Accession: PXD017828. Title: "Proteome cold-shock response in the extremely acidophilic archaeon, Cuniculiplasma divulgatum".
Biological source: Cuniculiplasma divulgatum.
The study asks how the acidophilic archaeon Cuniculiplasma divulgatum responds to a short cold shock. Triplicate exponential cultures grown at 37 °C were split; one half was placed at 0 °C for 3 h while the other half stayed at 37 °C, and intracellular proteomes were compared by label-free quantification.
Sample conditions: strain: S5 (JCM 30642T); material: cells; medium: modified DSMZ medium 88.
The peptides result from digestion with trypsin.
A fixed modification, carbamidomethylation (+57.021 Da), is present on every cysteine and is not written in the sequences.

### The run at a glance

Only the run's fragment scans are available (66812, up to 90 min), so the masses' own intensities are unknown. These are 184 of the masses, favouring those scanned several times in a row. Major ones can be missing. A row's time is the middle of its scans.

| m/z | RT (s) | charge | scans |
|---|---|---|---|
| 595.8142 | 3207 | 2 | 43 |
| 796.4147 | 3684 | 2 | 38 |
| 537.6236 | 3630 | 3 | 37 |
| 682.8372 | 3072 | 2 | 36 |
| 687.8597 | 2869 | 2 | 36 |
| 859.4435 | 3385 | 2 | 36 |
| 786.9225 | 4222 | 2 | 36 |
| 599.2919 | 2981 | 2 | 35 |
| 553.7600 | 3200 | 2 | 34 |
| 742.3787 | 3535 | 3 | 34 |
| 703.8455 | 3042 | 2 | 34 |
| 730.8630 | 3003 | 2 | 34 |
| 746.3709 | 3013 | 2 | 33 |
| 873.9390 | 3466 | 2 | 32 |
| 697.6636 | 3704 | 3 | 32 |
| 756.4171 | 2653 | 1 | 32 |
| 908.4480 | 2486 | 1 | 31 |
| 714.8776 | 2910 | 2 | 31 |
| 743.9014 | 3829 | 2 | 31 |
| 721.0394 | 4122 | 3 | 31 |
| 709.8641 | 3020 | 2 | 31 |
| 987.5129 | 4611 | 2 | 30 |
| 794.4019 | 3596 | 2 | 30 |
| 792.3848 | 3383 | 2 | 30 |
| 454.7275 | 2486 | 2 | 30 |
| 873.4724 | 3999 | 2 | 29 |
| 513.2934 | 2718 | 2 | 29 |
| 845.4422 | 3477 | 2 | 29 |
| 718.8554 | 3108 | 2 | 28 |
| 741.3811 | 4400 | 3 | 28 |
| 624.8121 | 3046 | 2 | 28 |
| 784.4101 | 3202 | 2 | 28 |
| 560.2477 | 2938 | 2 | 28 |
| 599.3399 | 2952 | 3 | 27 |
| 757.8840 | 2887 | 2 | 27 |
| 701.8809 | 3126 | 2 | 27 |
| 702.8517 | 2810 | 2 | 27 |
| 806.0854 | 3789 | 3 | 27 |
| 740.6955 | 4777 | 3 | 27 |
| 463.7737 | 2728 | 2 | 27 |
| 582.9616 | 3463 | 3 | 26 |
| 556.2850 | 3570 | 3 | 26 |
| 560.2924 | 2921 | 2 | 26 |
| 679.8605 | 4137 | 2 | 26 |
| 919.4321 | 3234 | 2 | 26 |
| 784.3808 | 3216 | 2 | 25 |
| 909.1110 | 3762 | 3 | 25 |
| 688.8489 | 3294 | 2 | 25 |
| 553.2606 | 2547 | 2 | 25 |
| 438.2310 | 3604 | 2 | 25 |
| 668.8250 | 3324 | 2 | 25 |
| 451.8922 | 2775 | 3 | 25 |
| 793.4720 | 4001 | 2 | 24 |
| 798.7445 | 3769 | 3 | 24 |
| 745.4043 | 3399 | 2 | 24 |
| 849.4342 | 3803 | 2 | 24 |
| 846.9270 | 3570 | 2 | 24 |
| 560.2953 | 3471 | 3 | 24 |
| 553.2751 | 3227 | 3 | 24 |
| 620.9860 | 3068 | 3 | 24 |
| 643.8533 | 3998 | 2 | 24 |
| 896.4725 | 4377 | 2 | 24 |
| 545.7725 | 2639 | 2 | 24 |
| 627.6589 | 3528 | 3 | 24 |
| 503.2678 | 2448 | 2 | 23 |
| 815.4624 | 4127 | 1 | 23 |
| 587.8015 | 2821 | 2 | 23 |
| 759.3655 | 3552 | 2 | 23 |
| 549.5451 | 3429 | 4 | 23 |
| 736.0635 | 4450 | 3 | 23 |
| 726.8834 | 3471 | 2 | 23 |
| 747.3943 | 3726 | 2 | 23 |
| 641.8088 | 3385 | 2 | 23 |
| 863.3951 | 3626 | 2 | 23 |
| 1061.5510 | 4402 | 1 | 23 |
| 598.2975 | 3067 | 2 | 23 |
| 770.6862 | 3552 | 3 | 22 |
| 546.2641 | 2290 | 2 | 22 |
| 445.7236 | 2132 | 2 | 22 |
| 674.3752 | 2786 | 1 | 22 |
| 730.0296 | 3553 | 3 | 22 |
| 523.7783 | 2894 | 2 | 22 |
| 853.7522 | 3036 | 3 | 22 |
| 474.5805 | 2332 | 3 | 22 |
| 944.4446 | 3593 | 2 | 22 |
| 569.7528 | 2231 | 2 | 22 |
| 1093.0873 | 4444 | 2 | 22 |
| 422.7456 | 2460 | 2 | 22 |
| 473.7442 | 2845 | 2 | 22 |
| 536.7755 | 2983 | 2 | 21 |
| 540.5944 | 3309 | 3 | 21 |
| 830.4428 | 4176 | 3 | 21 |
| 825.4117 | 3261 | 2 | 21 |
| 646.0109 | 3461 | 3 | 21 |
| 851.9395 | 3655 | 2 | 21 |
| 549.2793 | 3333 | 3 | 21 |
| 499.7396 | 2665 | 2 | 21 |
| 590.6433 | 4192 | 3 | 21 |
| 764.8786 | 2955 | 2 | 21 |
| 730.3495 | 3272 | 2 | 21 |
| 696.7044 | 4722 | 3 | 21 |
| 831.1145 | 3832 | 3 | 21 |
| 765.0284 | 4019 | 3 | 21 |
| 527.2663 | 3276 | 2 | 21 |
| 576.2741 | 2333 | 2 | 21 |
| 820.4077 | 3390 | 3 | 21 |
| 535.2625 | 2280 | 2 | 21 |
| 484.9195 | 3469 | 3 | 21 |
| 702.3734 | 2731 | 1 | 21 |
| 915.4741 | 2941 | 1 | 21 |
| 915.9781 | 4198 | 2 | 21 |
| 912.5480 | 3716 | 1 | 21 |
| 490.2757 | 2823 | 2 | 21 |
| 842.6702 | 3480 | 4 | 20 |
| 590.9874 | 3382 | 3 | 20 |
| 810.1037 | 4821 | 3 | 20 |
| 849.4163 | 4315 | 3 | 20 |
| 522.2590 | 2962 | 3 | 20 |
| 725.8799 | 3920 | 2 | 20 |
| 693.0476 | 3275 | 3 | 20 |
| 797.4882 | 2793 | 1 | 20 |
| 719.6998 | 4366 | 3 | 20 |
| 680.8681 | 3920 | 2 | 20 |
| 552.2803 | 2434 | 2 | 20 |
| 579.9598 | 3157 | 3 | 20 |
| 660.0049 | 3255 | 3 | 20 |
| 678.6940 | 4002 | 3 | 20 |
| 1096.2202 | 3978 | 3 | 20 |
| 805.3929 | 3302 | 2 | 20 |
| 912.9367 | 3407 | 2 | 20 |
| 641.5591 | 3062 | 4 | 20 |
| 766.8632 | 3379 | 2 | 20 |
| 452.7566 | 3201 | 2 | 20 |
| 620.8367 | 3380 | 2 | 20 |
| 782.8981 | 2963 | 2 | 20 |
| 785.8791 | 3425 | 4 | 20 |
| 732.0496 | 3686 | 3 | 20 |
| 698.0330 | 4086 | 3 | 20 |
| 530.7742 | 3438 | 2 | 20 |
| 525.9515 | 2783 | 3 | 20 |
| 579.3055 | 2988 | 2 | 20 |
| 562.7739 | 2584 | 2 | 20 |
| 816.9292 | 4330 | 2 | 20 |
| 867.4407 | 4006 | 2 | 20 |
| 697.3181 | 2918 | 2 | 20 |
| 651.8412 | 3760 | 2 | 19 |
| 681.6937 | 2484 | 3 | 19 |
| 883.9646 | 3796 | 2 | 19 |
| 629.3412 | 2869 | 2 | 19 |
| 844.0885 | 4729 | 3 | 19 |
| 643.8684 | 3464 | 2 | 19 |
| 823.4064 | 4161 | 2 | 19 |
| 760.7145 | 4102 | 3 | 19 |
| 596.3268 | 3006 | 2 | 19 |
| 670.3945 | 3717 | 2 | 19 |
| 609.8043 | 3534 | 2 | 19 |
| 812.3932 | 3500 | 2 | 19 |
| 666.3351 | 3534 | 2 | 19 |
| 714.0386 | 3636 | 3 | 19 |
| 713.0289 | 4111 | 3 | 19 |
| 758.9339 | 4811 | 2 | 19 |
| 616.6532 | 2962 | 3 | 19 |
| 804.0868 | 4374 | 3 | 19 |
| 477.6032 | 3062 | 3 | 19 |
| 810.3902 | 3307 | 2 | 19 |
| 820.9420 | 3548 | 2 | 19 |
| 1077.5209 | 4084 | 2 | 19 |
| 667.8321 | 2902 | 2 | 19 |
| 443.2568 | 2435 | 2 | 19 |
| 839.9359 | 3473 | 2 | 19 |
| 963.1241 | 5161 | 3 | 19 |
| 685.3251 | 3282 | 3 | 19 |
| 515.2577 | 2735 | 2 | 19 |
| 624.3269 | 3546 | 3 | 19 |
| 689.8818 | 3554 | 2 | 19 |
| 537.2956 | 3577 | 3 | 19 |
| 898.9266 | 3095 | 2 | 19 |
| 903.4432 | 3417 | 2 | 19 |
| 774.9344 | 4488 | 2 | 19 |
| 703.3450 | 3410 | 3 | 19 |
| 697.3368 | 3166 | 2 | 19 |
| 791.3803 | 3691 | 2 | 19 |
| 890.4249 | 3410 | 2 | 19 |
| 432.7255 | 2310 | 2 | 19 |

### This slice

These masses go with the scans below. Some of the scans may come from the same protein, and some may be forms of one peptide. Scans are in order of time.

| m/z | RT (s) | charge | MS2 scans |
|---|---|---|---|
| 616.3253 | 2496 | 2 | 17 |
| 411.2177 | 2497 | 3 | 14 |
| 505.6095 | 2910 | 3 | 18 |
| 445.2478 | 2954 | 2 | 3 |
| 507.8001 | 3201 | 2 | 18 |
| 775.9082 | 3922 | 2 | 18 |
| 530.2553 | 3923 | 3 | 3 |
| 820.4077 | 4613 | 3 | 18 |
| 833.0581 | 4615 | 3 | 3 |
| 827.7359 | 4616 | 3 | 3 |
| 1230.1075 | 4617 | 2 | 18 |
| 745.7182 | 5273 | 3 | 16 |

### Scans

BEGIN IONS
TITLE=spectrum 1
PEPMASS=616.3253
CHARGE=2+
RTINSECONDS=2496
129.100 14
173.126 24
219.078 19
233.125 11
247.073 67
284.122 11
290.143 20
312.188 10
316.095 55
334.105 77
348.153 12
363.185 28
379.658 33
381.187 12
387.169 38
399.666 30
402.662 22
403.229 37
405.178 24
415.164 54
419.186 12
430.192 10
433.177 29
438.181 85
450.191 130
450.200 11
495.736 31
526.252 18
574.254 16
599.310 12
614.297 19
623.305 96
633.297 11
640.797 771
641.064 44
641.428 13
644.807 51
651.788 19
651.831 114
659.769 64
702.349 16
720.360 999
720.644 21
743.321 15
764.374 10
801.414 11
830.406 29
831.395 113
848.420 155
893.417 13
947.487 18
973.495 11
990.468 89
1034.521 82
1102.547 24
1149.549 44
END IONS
ID: KLPENNFVDR
How sure: 90%
Protein: Digeranylgeranylglycerophospholipid reductase (CSP5_0326, A0A1N5SRG0)
Fragment ions:
y(2)	290.143
y(8)++	495.736
y(5)-NH3	633.297
y(6)	764.374
y(7)	893.417
y(8)	990.468

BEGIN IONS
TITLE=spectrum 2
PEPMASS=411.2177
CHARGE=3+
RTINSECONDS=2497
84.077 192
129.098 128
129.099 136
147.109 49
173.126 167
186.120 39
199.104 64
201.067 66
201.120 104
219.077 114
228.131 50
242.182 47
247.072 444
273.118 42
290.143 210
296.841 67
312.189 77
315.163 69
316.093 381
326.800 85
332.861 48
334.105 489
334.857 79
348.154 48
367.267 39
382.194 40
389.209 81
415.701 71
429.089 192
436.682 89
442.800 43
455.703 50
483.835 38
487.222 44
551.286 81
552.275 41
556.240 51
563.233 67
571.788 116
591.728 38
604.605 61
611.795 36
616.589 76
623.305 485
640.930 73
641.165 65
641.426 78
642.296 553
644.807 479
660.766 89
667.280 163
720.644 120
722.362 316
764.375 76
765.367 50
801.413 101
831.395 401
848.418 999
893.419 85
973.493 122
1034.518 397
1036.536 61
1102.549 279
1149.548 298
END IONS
The same neutral mass as scan 1, at another charge and at about the same time. Recurring here: that scan's y(2), y(6) and y(7).
ID: KLPENNFVDR
How sure: 90%
Protein: Digeranylgeranylglycerophospholipid reductase (CSP5_0326, A0A1N5SRG0)
Fragment ions:
b(2)	242.182
y(2)-NH3	273.118
y(2)	290.143
y(3)	389.209
y(8)-NH3++	487.222
y(9)++	552.275
y(6)	764.375
y(7)	893.419

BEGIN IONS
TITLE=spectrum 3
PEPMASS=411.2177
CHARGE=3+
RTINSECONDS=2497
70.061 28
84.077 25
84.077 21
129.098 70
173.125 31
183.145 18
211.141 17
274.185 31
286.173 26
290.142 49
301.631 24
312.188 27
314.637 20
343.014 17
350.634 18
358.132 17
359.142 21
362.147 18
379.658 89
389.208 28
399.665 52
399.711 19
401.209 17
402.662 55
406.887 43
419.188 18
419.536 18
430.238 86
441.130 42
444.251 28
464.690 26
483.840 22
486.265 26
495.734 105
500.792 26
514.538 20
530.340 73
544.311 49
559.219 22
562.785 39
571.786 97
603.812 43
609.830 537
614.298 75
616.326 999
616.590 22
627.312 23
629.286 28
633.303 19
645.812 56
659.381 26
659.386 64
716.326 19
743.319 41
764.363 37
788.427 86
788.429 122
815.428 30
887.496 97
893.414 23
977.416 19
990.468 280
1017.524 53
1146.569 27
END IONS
Same precursor as scan 2 and at about the same time. Recurring here: scan 2's y(2), y(3), y(6) and y(7).
ID: KLPENNFVDR
How sure: 90%
Protein: Digeranylgeranylglycerophospholipid reductase (CSP5_0326, A0A1N5SRG0)
Fragment ions:
y(2)	290.142
y(3)	389.208
y(8)++	495.734
p++	616.326
y(5)-NH3	633.303
y(6)	764.363
y(7)	893.414
y(8)	990.468

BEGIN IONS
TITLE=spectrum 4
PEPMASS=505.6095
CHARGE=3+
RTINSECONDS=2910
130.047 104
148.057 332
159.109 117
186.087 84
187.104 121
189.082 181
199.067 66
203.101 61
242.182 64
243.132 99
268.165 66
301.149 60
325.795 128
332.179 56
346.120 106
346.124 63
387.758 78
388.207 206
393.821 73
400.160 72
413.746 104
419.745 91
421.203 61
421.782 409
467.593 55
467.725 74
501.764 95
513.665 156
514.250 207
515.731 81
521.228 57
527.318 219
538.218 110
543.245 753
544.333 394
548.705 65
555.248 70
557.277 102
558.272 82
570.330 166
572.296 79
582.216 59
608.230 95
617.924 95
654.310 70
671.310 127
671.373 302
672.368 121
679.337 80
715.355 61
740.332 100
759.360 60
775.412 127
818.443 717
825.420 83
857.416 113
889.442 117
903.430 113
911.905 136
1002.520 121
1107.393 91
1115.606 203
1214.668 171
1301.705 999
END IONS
ID: GGVSVLLVDRNEEK
How sure: 90%
Protein: Digeranylgeranylglycerophospholipid reductase (CSP5_0326, A0A1N5SRG0)
Fragment ions:
y(3)++	203.101
b(4)	301.149
y(12)+++	467.593
y(8)++	501.764
y(7)	889.442
y(8)	1002.520
y(9)	1115.606
y(10)	1214.668
y(11)	1301.705

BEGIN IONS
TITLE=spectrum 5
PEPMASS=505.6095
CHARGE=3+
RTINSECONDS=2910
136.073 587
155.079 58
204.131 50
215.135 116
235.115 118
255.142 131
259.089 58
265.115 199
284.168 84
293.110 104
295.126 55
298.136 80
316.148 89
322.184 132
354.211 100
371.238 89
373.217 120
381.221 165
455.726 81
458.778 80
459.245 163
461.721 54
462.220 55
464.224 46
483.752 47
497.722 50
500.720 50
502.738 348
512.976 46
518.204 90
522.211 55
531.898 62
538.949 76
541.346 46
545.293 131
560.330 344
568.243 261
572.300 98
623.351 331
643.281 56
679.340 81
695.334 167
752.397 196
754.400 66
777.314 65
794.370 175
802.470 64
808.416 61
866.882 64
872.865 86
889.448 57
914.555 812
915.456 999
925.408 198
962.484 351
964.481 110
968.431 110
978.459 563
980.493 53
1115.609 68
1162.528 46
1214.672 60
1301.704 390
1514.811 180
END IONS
Same precursor as scan 4 and at about the same time. The peaks in common include that scan's y(7), y(9), y(10) and y(11).
ID: GGVSVLLVDRNEEK
How sure: 90%
Protein: Digeranylgeranylglycerophospholipid reductase (CSP5_0326, A0A1N5SRG0)
Fragment ions:
y(7)	889.448
y(9)	1115.609
y(10)	1214.672
y(11)	1301.704
p	1514.811

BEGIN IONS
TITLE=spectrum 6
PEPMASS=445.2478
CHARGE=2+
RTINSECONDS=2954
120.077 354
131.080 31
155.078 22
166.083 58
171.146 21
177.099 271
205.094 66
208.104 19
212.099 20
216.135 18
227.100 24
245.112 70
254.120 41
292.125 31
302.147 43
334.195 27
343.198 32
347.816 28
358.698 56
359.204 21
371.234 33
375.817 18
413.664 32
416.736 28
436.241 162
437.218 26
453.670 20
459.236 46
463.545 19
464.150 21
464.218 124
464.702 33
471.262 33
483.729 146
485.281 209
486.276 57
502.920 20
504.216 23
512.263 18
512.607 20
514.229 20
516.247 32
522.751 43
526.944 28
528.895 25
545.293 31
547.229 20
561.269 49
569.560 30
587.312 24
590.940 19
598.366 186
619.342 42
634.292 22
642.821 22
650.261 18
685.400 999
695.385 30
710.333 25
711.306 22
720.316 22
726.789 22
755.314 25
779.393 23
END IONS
ID: GFSLNRPV
How sure: 95%
Protein: Digeranylgeranylglycerophospholipid reductase (CSP5_0326, A0A1N5SRG0)
Fragment ions:
imm(F)	120.077
a(2)	177.099
b(2)	205.094
b(3)	292.125
y(6)-H2O++	334.195
y(6)++	343.198
y(3)	371.234
y(7)++	416.736
p-H2O++	436.241
int SLNR	471.262
y(4)	485.281
y(5)	598.366
y(6)	685.400

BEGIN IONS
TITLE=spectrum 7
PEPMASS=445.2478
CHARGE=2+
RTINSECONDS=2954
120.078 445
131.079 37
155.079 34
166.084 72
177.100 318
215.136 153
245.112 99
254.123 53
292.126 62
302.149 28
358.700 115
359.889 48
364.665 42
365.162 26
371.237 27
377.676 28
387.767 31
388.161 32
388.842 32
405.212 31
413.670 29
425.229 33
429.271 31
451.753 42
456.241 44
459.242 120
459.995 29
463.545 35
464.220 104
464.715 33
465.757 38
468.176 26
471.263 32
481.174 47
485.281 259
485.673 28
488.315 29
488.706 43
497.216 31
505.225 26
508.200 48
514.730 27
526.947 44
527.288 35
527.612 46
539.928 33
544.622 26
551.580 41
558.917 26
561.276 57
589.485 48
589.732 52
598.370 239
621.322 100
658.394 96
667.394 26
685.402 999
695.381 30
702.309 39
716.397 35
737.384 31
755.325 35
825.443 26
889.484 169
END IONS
Same precursor as scan 6 and at about the same time. Recurring here: that scan's b(3), y(3), y(4), y(5) and y(6).
ID: GFSLNRPV
How sure: 95%
Protein: Digeranylgeranylglycerophospholipid reductase (CSP5_0326, A0A1N5SRG0)
Fragment ions:
imm(F)	120.078
a(2)	177.100
y(2)	215.136
b(3)	292.126
y(3)	371.237
b(4)	405.212
int SLNR	471.263
y(4)	485.281
y(5)	598.370
y(6)-H2O	667.394
y(6)	685.402
p	889.484

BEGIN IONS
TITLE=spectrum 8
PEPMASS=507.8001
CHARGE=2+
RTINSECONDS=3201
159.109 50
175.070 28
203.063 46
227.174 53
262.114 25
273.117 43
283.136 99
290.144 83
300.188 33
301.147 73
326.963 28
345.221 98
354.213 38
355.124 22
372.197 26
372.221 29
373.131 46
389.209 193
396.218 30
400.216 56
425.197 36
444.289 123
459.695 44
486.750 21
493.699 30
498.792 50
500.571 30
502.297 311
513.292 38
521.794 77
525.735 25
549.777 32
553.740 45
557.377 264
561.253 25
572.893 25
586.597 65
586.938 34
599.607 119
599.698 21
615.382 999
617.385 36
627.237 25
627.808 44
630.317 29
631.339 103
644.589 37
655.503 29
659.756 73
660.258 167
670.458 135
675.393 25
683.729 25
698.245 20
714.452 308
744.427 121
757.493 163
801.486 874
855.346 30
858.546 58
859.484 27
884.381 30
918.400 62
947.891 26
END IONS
Compared with scan 4, the neutral mass is about 500.22 Da lighter. Shared peaks include scan 4's b(4). Moved by the same mass: that scan's y(8) to 502.297 (y(4) here), y(9) to 615.382 (y(5) here), y(10) to 714.452 (y(6) here), y(11) to 801.486 (y(7) here).
ID: GGVSVLLVDR
How sure: 99%
Protein: Digeranylgeranylglycerophospholipid reductase (CSP5_0326, A0A1N5SRG0)
Fragment ions:
int LL	227.174
y(2)-NH3	273.117
b(4)-H2O	283.136
y(2)	290.144
int SVL	300.188
b(4)	301.147
a(5)	372.221
y(3)	389.209
b(5)	400.216
p-H2O++	498.792
y(4)	502.297
y(5)	615.382
y(6)	714.452
y(7)	801.486

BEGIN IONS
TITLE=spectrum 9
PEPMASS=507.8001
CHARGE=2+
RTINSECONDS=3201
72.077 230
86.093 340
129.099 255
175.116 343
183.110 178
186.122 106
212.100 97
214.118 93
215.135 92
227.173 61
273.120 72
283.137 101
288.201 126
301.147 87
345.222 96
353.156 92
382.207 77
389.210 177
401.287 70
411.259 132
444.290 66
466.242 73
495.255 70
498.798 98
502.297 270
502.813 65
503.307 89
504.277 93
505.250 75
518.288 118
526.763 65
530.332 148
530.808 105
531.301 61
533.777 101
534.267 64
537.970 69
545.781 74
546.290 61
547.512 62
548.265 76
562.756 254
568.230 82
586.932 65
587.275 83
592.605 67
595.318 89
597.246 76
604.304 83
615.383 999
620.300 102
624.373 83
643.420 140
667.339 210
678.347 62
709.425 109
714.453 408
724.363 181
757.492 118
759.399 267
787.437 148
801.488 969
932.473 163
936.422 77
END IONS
Same precursor as scan 8 and at about the same time. Shared peaks include that scan's b(4), y(3), y(4), y(5), y(6) and y(7).
ID: GGVSVLLVDR
How sure: 99%
Protein: Digeranylgeranylglycerophospholipid reductase (CSP5_0326, A0A1N5SRG0)
Fragment ions:
y(1)	175.116
a(3)	186.122
b(3)	214.118
y(2)-NH3	273.120
b(4)-H2O	283.137
b(4)	301.147
b(5)-H2O	382.207
y(3)	389.210
p-H2O++	498.798
y(4)	502.297
y(5)	615.383
y(6)	714.453
y(7)	801.488

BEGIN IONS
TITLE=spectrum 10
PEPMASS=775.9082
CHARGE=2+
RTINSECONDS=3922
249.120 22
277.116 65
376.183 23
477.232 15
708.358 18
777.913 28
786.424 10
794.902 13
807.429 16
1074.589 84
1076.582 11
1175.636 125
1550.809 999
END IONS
ID: FEVTGPIVEDGFIK
How sure: 90%
Protein: Digeranylgeranylglycerophospholipid reductase (CSP5_0326, A0A1N5SRG0)
Fragment ions:
a(2)	249.120
b(2)	277.116
b(3)	376.183
b(4)	477.232
y(6)	708.358
y(7)	807.429
y(10)	1074.589
y(11)	1175.636
p	1550.809

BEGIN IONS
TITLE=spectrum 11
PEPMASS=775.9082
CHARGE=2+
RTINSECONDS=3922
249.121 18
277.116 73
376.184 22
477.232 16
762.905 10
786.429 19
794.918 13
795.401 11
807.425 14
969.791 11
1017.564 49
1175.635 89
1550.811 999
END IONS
Same precursor as scan 10 and at about the same time. Shared peaks include scan 10's b(2), b(3), b(4), y(7) and y(11).
ID: FEVTGPIVEDGFIK
How sure: 90%
Protein: Digeranylgeranylglycerophospholipid reductase (CSP5_0326, A0A1N5SRG0)
Fragment ions:
a(2)	249.121
b(2)	277.116
b(3)	376.184
b(4)	477.232
y(7)	807.425
y(9)	1017.564
y(11)	1175.635
p	1550.811

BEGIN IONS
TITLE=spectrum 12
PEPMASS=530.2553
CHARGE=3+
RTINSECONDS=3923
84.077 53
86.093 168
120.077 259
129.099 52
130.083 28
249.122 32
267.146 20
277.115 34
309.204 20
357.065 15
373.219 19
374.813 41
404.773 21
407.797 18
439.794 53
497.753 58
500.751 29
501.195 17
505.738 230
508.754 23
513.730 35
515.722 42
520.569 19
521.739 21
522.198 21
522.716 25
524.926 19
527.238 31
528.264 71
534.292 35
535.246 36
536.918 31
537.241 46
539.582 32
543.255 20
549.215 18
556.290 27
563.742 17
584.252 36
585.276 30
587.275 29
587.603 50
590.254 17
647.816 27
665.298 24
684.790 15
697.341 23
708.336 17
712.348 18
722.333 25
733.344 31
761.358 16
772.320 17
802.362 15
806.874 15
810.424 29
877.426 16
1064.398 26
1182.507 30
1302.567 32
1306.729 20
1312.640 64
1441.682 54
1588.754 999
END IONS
ID: no confident match

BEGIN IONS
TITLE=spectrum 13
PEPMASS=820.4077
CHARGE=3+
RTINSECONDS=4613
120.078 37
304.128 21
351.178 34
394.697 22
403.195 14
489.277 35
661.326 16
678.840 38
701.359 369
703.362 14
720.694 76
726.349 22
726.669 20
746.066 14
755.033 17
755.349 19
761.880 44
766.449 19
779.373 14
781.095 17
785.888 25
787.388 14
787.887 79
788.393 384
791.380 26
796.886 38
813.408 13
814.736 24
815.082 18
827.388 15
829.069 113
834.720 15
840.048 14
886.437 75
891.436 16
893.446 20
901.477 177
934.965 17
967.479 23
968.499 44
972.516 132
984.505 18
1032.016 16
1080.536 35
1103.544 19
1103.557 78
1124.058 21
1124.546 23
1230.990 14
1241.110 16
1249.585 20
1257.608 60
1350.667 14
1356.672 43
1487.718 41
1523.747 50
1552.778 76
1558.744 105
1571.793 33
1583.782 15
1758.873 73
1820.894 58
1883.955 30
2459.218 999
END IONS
ID: FSSPELDLPVDGVMALSPDLNSR
How sure: 90%
Protein: Digeranylgeranylglycerophospholipid reductase (CSP5_0326, A0A1N5SRG0)
Fragment ions:
b(3)-H2O	304.128
y(6)++	351.178
y(7)++	394.697
y(4)	489.277
b(6)	661.326
y(13)-H2O++	678.840
y(6)	701.359
y(15)++	785.888
y(7)	788.393
p-NH3+++	814.736
y(17)-NH3++	891.436
y(8)	901.477
y(9)	972.516
y(10)	1103.557
b(12)	1257.608
b(13)	1356.672
b(14)	1487.718
y(15)-H2O	1552.778
b(15)	1558.744
b(17)	1758.873
p	2459.218

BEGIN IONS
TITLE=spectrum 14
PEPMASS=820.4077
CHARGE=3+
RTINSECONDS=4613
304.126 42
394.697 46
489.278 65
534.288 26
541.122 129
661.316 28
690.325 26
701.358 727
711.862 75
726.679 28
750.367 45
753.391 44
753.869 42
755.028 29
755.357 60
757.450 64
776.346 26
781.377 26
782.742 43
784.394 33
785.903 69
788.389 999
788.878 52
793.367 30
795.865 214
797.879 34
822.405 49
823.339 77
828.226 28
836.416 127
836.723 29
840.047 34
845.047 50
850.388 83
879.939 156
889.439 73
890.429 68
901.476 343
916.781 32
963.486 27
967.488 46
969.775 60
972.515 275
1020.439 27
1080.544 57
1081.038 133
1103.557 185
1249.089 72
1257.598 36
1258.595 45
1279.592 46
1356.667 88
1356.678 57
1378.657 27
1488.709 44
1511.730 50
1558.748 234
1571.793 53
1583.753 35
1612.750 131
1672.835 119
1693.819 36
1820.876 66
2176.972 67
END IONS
Same precursor as scan 13 and at about the same time. Recurring here: scan 13's y(4), y(6), y(7), y(7)++, y(8), y(9), y(10) and y(15)++.
ID: FSSPELDLPVDGVMALSPDLNSR
How sure: 90%
Protein: Digeranylgeranylglycerophospholipid reductase (CSP5_0326, A0A1N5SRG0)
Fragment ions:
b(3)-H2O	304.126
y(7)++	394.697
y(4)	489.278
b(6)	661.316
y(6)	701.358
b(7)	776.346
y(15)++	785.903
y(7)	788.389
b(8)	889.439
y(8)	901.476
y(9)	972.515
y(10)	1103.557
b(12)	1257.598
b(12) M+1	1258.595
b(13)	1356.667
b(15)	1558.748

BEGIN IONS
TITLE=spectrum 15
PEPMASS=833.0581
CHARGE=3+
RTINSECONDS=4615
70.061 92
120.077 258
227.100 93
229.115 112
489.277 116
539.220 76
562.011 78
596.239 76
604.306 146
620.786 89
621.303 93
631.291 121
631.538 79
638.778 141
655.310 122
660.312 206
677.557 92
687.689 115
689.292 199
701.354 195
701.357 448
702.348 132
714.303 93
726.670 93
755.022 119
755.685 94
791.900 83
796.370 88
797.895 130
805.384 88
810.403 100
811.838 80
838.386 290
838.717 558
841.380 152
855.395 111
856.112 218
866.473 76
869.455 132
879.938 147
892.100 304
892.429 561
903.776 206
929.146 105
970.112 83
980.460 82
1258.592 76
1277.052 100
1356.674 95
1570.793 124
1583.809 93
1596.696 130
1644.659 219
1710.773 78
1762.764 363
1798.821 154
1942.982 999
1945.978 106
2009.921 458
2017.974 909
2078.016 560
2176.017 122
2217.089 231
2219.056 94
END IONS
ID: FSSPELDLPVDGVMALSPDLNSR with a calcium ion in place of two protons (+37.947 Da); the site is not settled
How sure: 40%
Protein: Digeranylgeranylglycerophospholipid reductase (CSP5_0326, A0A1N5SRG0), if the peptide is right
Fragment ions:
y(4)	489.277
y(5)	604.306
y(6)	701.357
y(21)+++	755.022
y(13)-H2O	1356.674
y(15)	1570.793
b(15)	1596.696
y(20)	2176.017

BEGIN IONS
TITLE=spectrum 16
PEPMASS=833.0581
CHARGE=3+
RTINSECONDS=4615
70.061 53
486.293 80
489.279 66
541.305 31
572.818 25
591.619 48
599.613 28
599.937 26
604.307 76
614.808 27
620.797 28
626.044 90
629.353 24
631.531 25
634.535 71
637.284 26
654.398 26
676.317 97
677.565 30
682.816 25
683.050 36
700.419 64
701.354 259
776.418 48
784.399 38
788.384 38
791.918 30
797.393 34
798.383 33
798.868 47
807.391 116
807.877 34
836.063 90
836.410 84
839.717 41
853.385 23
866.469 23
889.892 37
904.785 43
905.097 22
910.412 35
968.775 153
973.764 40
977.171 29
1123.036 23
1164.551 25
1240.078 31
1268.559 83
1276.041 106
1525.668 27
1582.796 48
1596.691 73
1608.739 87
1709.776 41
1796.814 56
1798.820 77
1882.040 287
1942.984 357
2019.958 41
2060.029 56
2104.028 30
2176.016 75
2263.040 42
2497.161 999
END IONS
ID: FSSPELDLPVDGVMALSPDLNSR plus a potassium ion in place of a proton (+37.956 Da), site not determined
How sure: 40%
Protein: Digeranylgeranylglycerophospholipid reductase (CSP5_0326, A0A1N5SRG0), if the peptide is right
Fragment ions:
y(4)	489.279
y(5)	604.307
y(6)	701.354
y(7)	788.384
y(17)-NH3++	910.412
y(21)-H2O++	1123.036
b(14)	1525.668
b(15)	1596.691
y(15)	1608.739
b(16)	1709.776
b(17)	1796.814
y(20)	2176.016
y(21)	2263.040
p	2497.161

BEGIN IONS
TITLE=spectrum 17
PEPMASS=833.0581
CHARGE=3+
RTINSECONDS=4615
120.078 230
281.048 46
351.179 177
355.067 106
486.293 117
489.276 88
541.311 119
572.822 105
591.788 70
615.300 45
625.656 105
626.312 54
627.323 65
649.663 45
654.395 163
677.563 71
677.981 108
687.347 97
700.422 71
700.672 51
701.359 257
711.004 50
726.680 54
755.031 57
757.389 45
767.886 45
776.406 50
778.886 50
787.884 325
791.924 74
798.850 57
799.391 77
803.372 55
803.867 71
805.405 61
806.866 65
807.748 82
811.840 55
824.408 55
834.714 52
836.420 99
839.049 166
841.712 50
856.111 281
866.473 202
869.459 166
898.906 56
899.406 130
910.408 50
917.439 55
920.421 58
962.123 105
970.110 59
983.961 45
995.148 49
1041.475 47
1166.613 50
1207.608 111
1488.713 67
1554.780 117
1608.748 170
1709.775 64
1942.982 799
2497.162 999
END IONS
ID: FSSPELDLPVDGVMALSPDLNSR with a calcium ion in place of two protons (+37.947 Da); the site is not settled
How sure: 40%
Protein: Digeranylgeranylglycerophospholipid reductase (CSP5_0326, A0A1N5SRG0), if the peptide is right
Fragment ions:
imm(F)	120.078
y(6)++	351.179
y(4)	489.276
y(6)	701.359
y(17)-NH3++	910.408
y(15)	1608.748
b(16)	1709.775
p	2497.162

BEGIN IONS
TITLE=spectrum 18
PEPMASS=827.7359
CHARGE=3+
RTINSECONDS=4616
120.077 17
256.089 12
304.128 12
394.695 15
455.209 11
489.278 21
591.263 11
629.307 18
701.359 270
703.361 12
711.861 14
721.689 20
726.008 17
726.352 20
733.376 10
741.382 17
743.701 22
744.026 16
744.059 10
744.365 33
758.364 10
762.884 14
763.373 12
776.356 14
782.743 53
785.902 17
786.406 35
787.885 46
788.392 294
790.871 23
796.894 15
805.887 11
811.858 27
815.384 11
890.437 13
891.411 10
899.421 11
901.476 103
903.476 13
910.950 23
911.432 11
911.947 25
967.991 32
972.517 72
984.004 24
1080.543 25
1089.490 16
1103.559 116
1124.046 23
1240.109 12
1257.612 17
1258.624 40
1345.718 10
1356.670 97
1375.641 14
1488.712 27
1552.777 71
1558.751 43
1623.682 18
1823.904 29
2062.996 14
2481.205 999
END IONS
ID: no confident match

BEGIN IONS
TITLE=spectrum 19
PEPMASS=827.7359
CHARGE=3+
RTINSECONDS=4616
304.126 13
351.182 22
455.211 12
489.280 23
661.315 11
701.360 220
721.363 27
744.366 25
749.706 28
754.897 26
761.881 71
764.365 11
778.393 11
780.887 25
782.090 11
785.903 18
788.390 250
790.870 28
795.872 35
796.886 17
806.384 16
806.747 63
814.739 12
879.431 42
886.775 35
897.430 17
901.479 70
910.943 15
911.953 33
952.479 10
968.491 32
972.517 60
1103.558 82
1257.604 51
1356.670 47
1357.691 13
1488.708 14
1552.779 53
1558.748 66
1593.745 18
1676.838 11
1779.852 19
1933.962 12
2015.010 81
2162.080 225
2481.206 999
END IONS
ID: FSSPELDLPVDGVMALSPDLNSR and a sodium ion in place of a proton (+21.982 Da), position not fixed by the fragments
How sure: 40%
Protein: Digeranylgeranylglycerophospholipid reductase (CSP5_0326, A0A1N5SRG0), if the peptide is right
Fragment ions:
b(3)-H2O	304.126
y(6)++	351.182
int PELD	455.211
y(4)	489.280
b(6)	661.315
y(6)	701.360
y(21)+++	749.706
y(7)	788.390
y(15)++	796.886
y(8)	901.479
y(17)++	910.943
b(9)-H2O	968.491
y(9)	972.517
y(10)	1103.558
y(18)	1933.962
p	2481.206

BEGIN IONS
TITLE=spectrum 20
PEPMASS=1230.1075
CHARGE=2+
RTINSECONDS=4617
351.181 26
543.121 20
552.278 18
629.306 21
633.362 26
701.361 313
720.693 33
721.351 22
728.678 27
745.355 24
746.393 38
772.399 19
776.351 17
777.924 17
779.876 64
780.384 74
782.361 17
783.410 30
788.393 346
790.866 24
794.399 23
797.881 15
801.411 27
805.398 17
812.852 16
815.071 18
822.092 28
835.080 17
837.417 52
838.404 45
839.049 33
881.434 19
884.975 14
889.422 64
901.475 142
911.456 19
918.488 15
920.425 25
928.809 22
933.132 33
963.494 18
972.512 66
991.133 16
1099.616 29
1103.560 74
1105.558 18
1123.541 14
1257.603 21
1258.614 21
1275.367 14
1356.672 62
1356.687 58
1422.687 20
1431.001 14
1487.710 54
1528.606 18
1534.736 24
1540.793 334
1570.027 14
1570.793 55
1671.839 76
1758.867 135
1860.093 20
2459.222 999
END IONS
The same neutral mass as scan 13, at another charge and at about the same time. The peaks in common include that scan's b(13), b(14), b(17), y(6), y(7), y(8), y(9) and y(10).
ID: FSSPELDLPVDGVMALSPDLNSR
How sure: 90%
Protein: Digeranylgeranylglycerophospholipid reductase (CSP5_0326, A0A1N5SRG0)
Fragment ions:
y(6)	701.361
b(7)	776.351
y(7)	788.393
y(8)	901.475
y(9)	972.512
y(10)	1103.560
b(12)	1257.603
b(12) M+1	1258.614
b(13)	1356.672
b(14)	1487.710
y(15)	1570.793
b(16)	1671.839
b(17)	1758.867
p	2459.222

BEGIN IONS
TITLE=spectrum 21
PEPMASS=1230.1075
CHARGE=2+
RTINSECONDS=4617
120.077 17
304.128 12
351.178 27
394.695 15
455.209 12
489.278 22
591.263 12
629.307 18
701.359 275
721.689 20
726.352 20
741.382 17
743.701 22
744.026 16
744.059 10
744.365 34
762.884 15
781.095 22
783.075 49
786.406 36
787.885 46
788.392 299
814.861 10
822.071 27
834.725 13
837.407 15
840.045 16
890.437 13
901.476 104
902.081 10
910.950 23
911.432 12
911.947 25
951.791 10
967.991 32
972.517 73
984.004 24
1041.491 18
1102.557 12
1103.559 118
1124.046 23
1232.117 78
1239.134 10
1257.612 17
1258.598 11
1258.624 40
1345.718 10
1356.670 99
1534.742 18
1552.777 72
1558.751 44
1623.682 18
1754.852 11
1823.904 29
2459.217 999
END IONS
The same precursor as scan 20 and at about the same time. The peaks in common include that scan's b(12), b(13), y(6), y(7), y(8), y(9) and y(10).
ID: FSSPELDLPVDGVMALSPDLNSR
How sure: 90%
Protein: Digeranylgeranylglycerophospholipid reductase (CSP5_0326, A0A1N5SRG0)
Fragment ions:
b(3)-H2O	304.128
y(4)	489.278
y(6)	701.359
y(7)	788.392
y(8)	901.476
y(9)	972.517
y(10)	1103.559
b(12)	1257.612
b(13)	1356.670
y(15)-H2O	1552.777
b(15)	1558.751
p	2459.217

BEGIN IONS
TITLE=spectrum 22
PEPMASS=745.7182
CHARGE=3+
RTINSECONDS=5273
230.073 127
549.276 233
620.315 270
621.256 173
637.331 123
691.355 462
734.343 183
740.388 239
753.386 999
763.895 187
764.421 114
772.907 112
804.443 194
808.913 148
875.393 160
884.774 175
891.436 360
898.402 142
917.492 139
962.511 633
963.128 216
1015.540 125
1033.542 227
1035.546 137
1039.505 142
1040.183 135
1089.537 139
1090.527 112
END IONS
ID: NDYDLIVAGAGLAGTLAATMAAR
How sure: 90%
Protein: Digeranylgeranylglycerophospholipid reductase (CSP5_0326, A0A1N5SRG0)
Fragment ions:
b(2)	230.073
y(5)	549.276
y(6)	620.315
b(5)	621.256
y(7)	691.355
b(6)	734.343
y(8)	804.443
y(10)	962.511
y(11)-H2O	1015.540
y(11)	1033.542
b(11)	1089.537

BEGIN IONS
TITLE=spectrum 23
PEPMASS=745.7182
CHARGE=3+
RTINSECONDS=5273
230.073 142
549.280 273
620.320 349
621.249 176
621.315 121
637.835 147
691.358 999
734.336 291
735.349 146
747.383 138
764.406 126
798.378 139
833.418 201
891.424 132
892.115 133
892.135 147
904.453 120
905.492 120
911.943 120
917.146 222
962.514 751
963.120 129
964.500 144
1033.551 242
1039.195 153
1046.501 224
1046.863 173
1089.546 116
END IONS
Same precursor as scan 22 and at about the same time. The peaks in common include scan 22's b(2), b(5), b(6), y(5), y(6), y(7), y(10) and y(11).
ID: NDYDLIVAGAGLAGTLAATMAAR
How sure: 99%
Protein: Digeranylgeranylglycerophospholipid reductase (CSP5_0326, A0A1N5SRG0)
Fragment ions:
b(2)	230.073
y(5)	549.280
y(6)	620.320
b(5)	621.249
y(7)	691.358
b(6)	734.336
b(7)	833.418
b(8)	904.453
y(9)	905.492
y(10)	962.514
y(11)	1033.551

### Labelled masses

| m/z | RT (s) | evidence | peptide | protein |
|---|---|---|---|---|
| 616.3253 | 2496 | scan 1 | KLPENNFVDR | Digeranylgeranylglycerophospholipid reductase (A0A1N5SRG0) |
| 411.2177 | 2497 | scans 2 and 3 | KLPENNFVDR | Digeranylgeranylglycerophospholipid reductase (A0A1N5SRG0) |
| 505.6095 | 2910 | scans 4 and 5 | GGVSVLLVDRNEEK | Digeranylgeranylglycerophospholipid reductase (A0A1N5SRG0) |
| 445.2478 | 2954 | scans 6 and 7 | GFSLNRPV | Digeranylgeranylglycerophospholipid reductase (A0A1N5SRG0) |
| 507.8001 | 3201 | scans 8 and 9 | GGVSVLLVDR | Digeranylgeranylglycerophospholipid reductase (A0A1N5SRG0) |
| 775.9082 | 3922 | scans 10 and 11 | FEVTGPIVEDGFIK | Digeranylgeranylglycerophospholipid reductase (A0A1N5SRG0) |
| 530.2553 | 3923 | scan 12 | not assigned | - |
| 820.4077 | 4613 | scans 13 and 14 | FSSPELDLPVDGVMALSPDLNSR | Digeranylgeranylglycerophospholipid reductase (A0A1N5SRG0) |
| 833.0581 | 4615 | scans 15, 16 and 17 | FSSPELDLPVDGVMALSPDLNSR and a potassium ion in place of a proton (+37.956 Da), position not fixed by the fragments (only a guess) | Digeranylgeranylglycerophospholipid reductase (A0A1N5SRG0), if the peptide is right |
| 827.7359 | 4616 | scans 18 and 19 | FSSPELDLPVDGVMALSPDLNSR and a sodium ion in place of a proton (+21.982 Da), position not fixed by the fragments (only a guess) | Digeranylgeranylglycerophospholipid reductase (A0A1N5SRG0), if the peptide is right |
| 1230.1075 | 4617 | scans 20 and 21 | FSSPELDLPVDGVMALSPDLNSR | Digeranylgeranylglycerophospholipid reductase (A0A1N5SRG0) |
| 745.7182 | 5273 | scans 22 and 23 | NDYDLIVAGAGLAGTLAATMAAR | Digeranylgeranylglycerophospholipid reductase (A0A1N5SRG0) |

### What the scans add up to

- Scans 1, 2, 3, 4, 5, 6, 7, 8, 9, 10, 11, 13, 14, 20, 21, 22 and 23: 7 peptides of Digeranylgeranylglycerophospholipid reductase (CSP5_0326, A0A1N5SRG0). These scans cover residues 5-41, 73-95, 102-109, 129-142 and 174-183 of its 481 residues. Scans 15, 16, 17 and 19 may belong here too.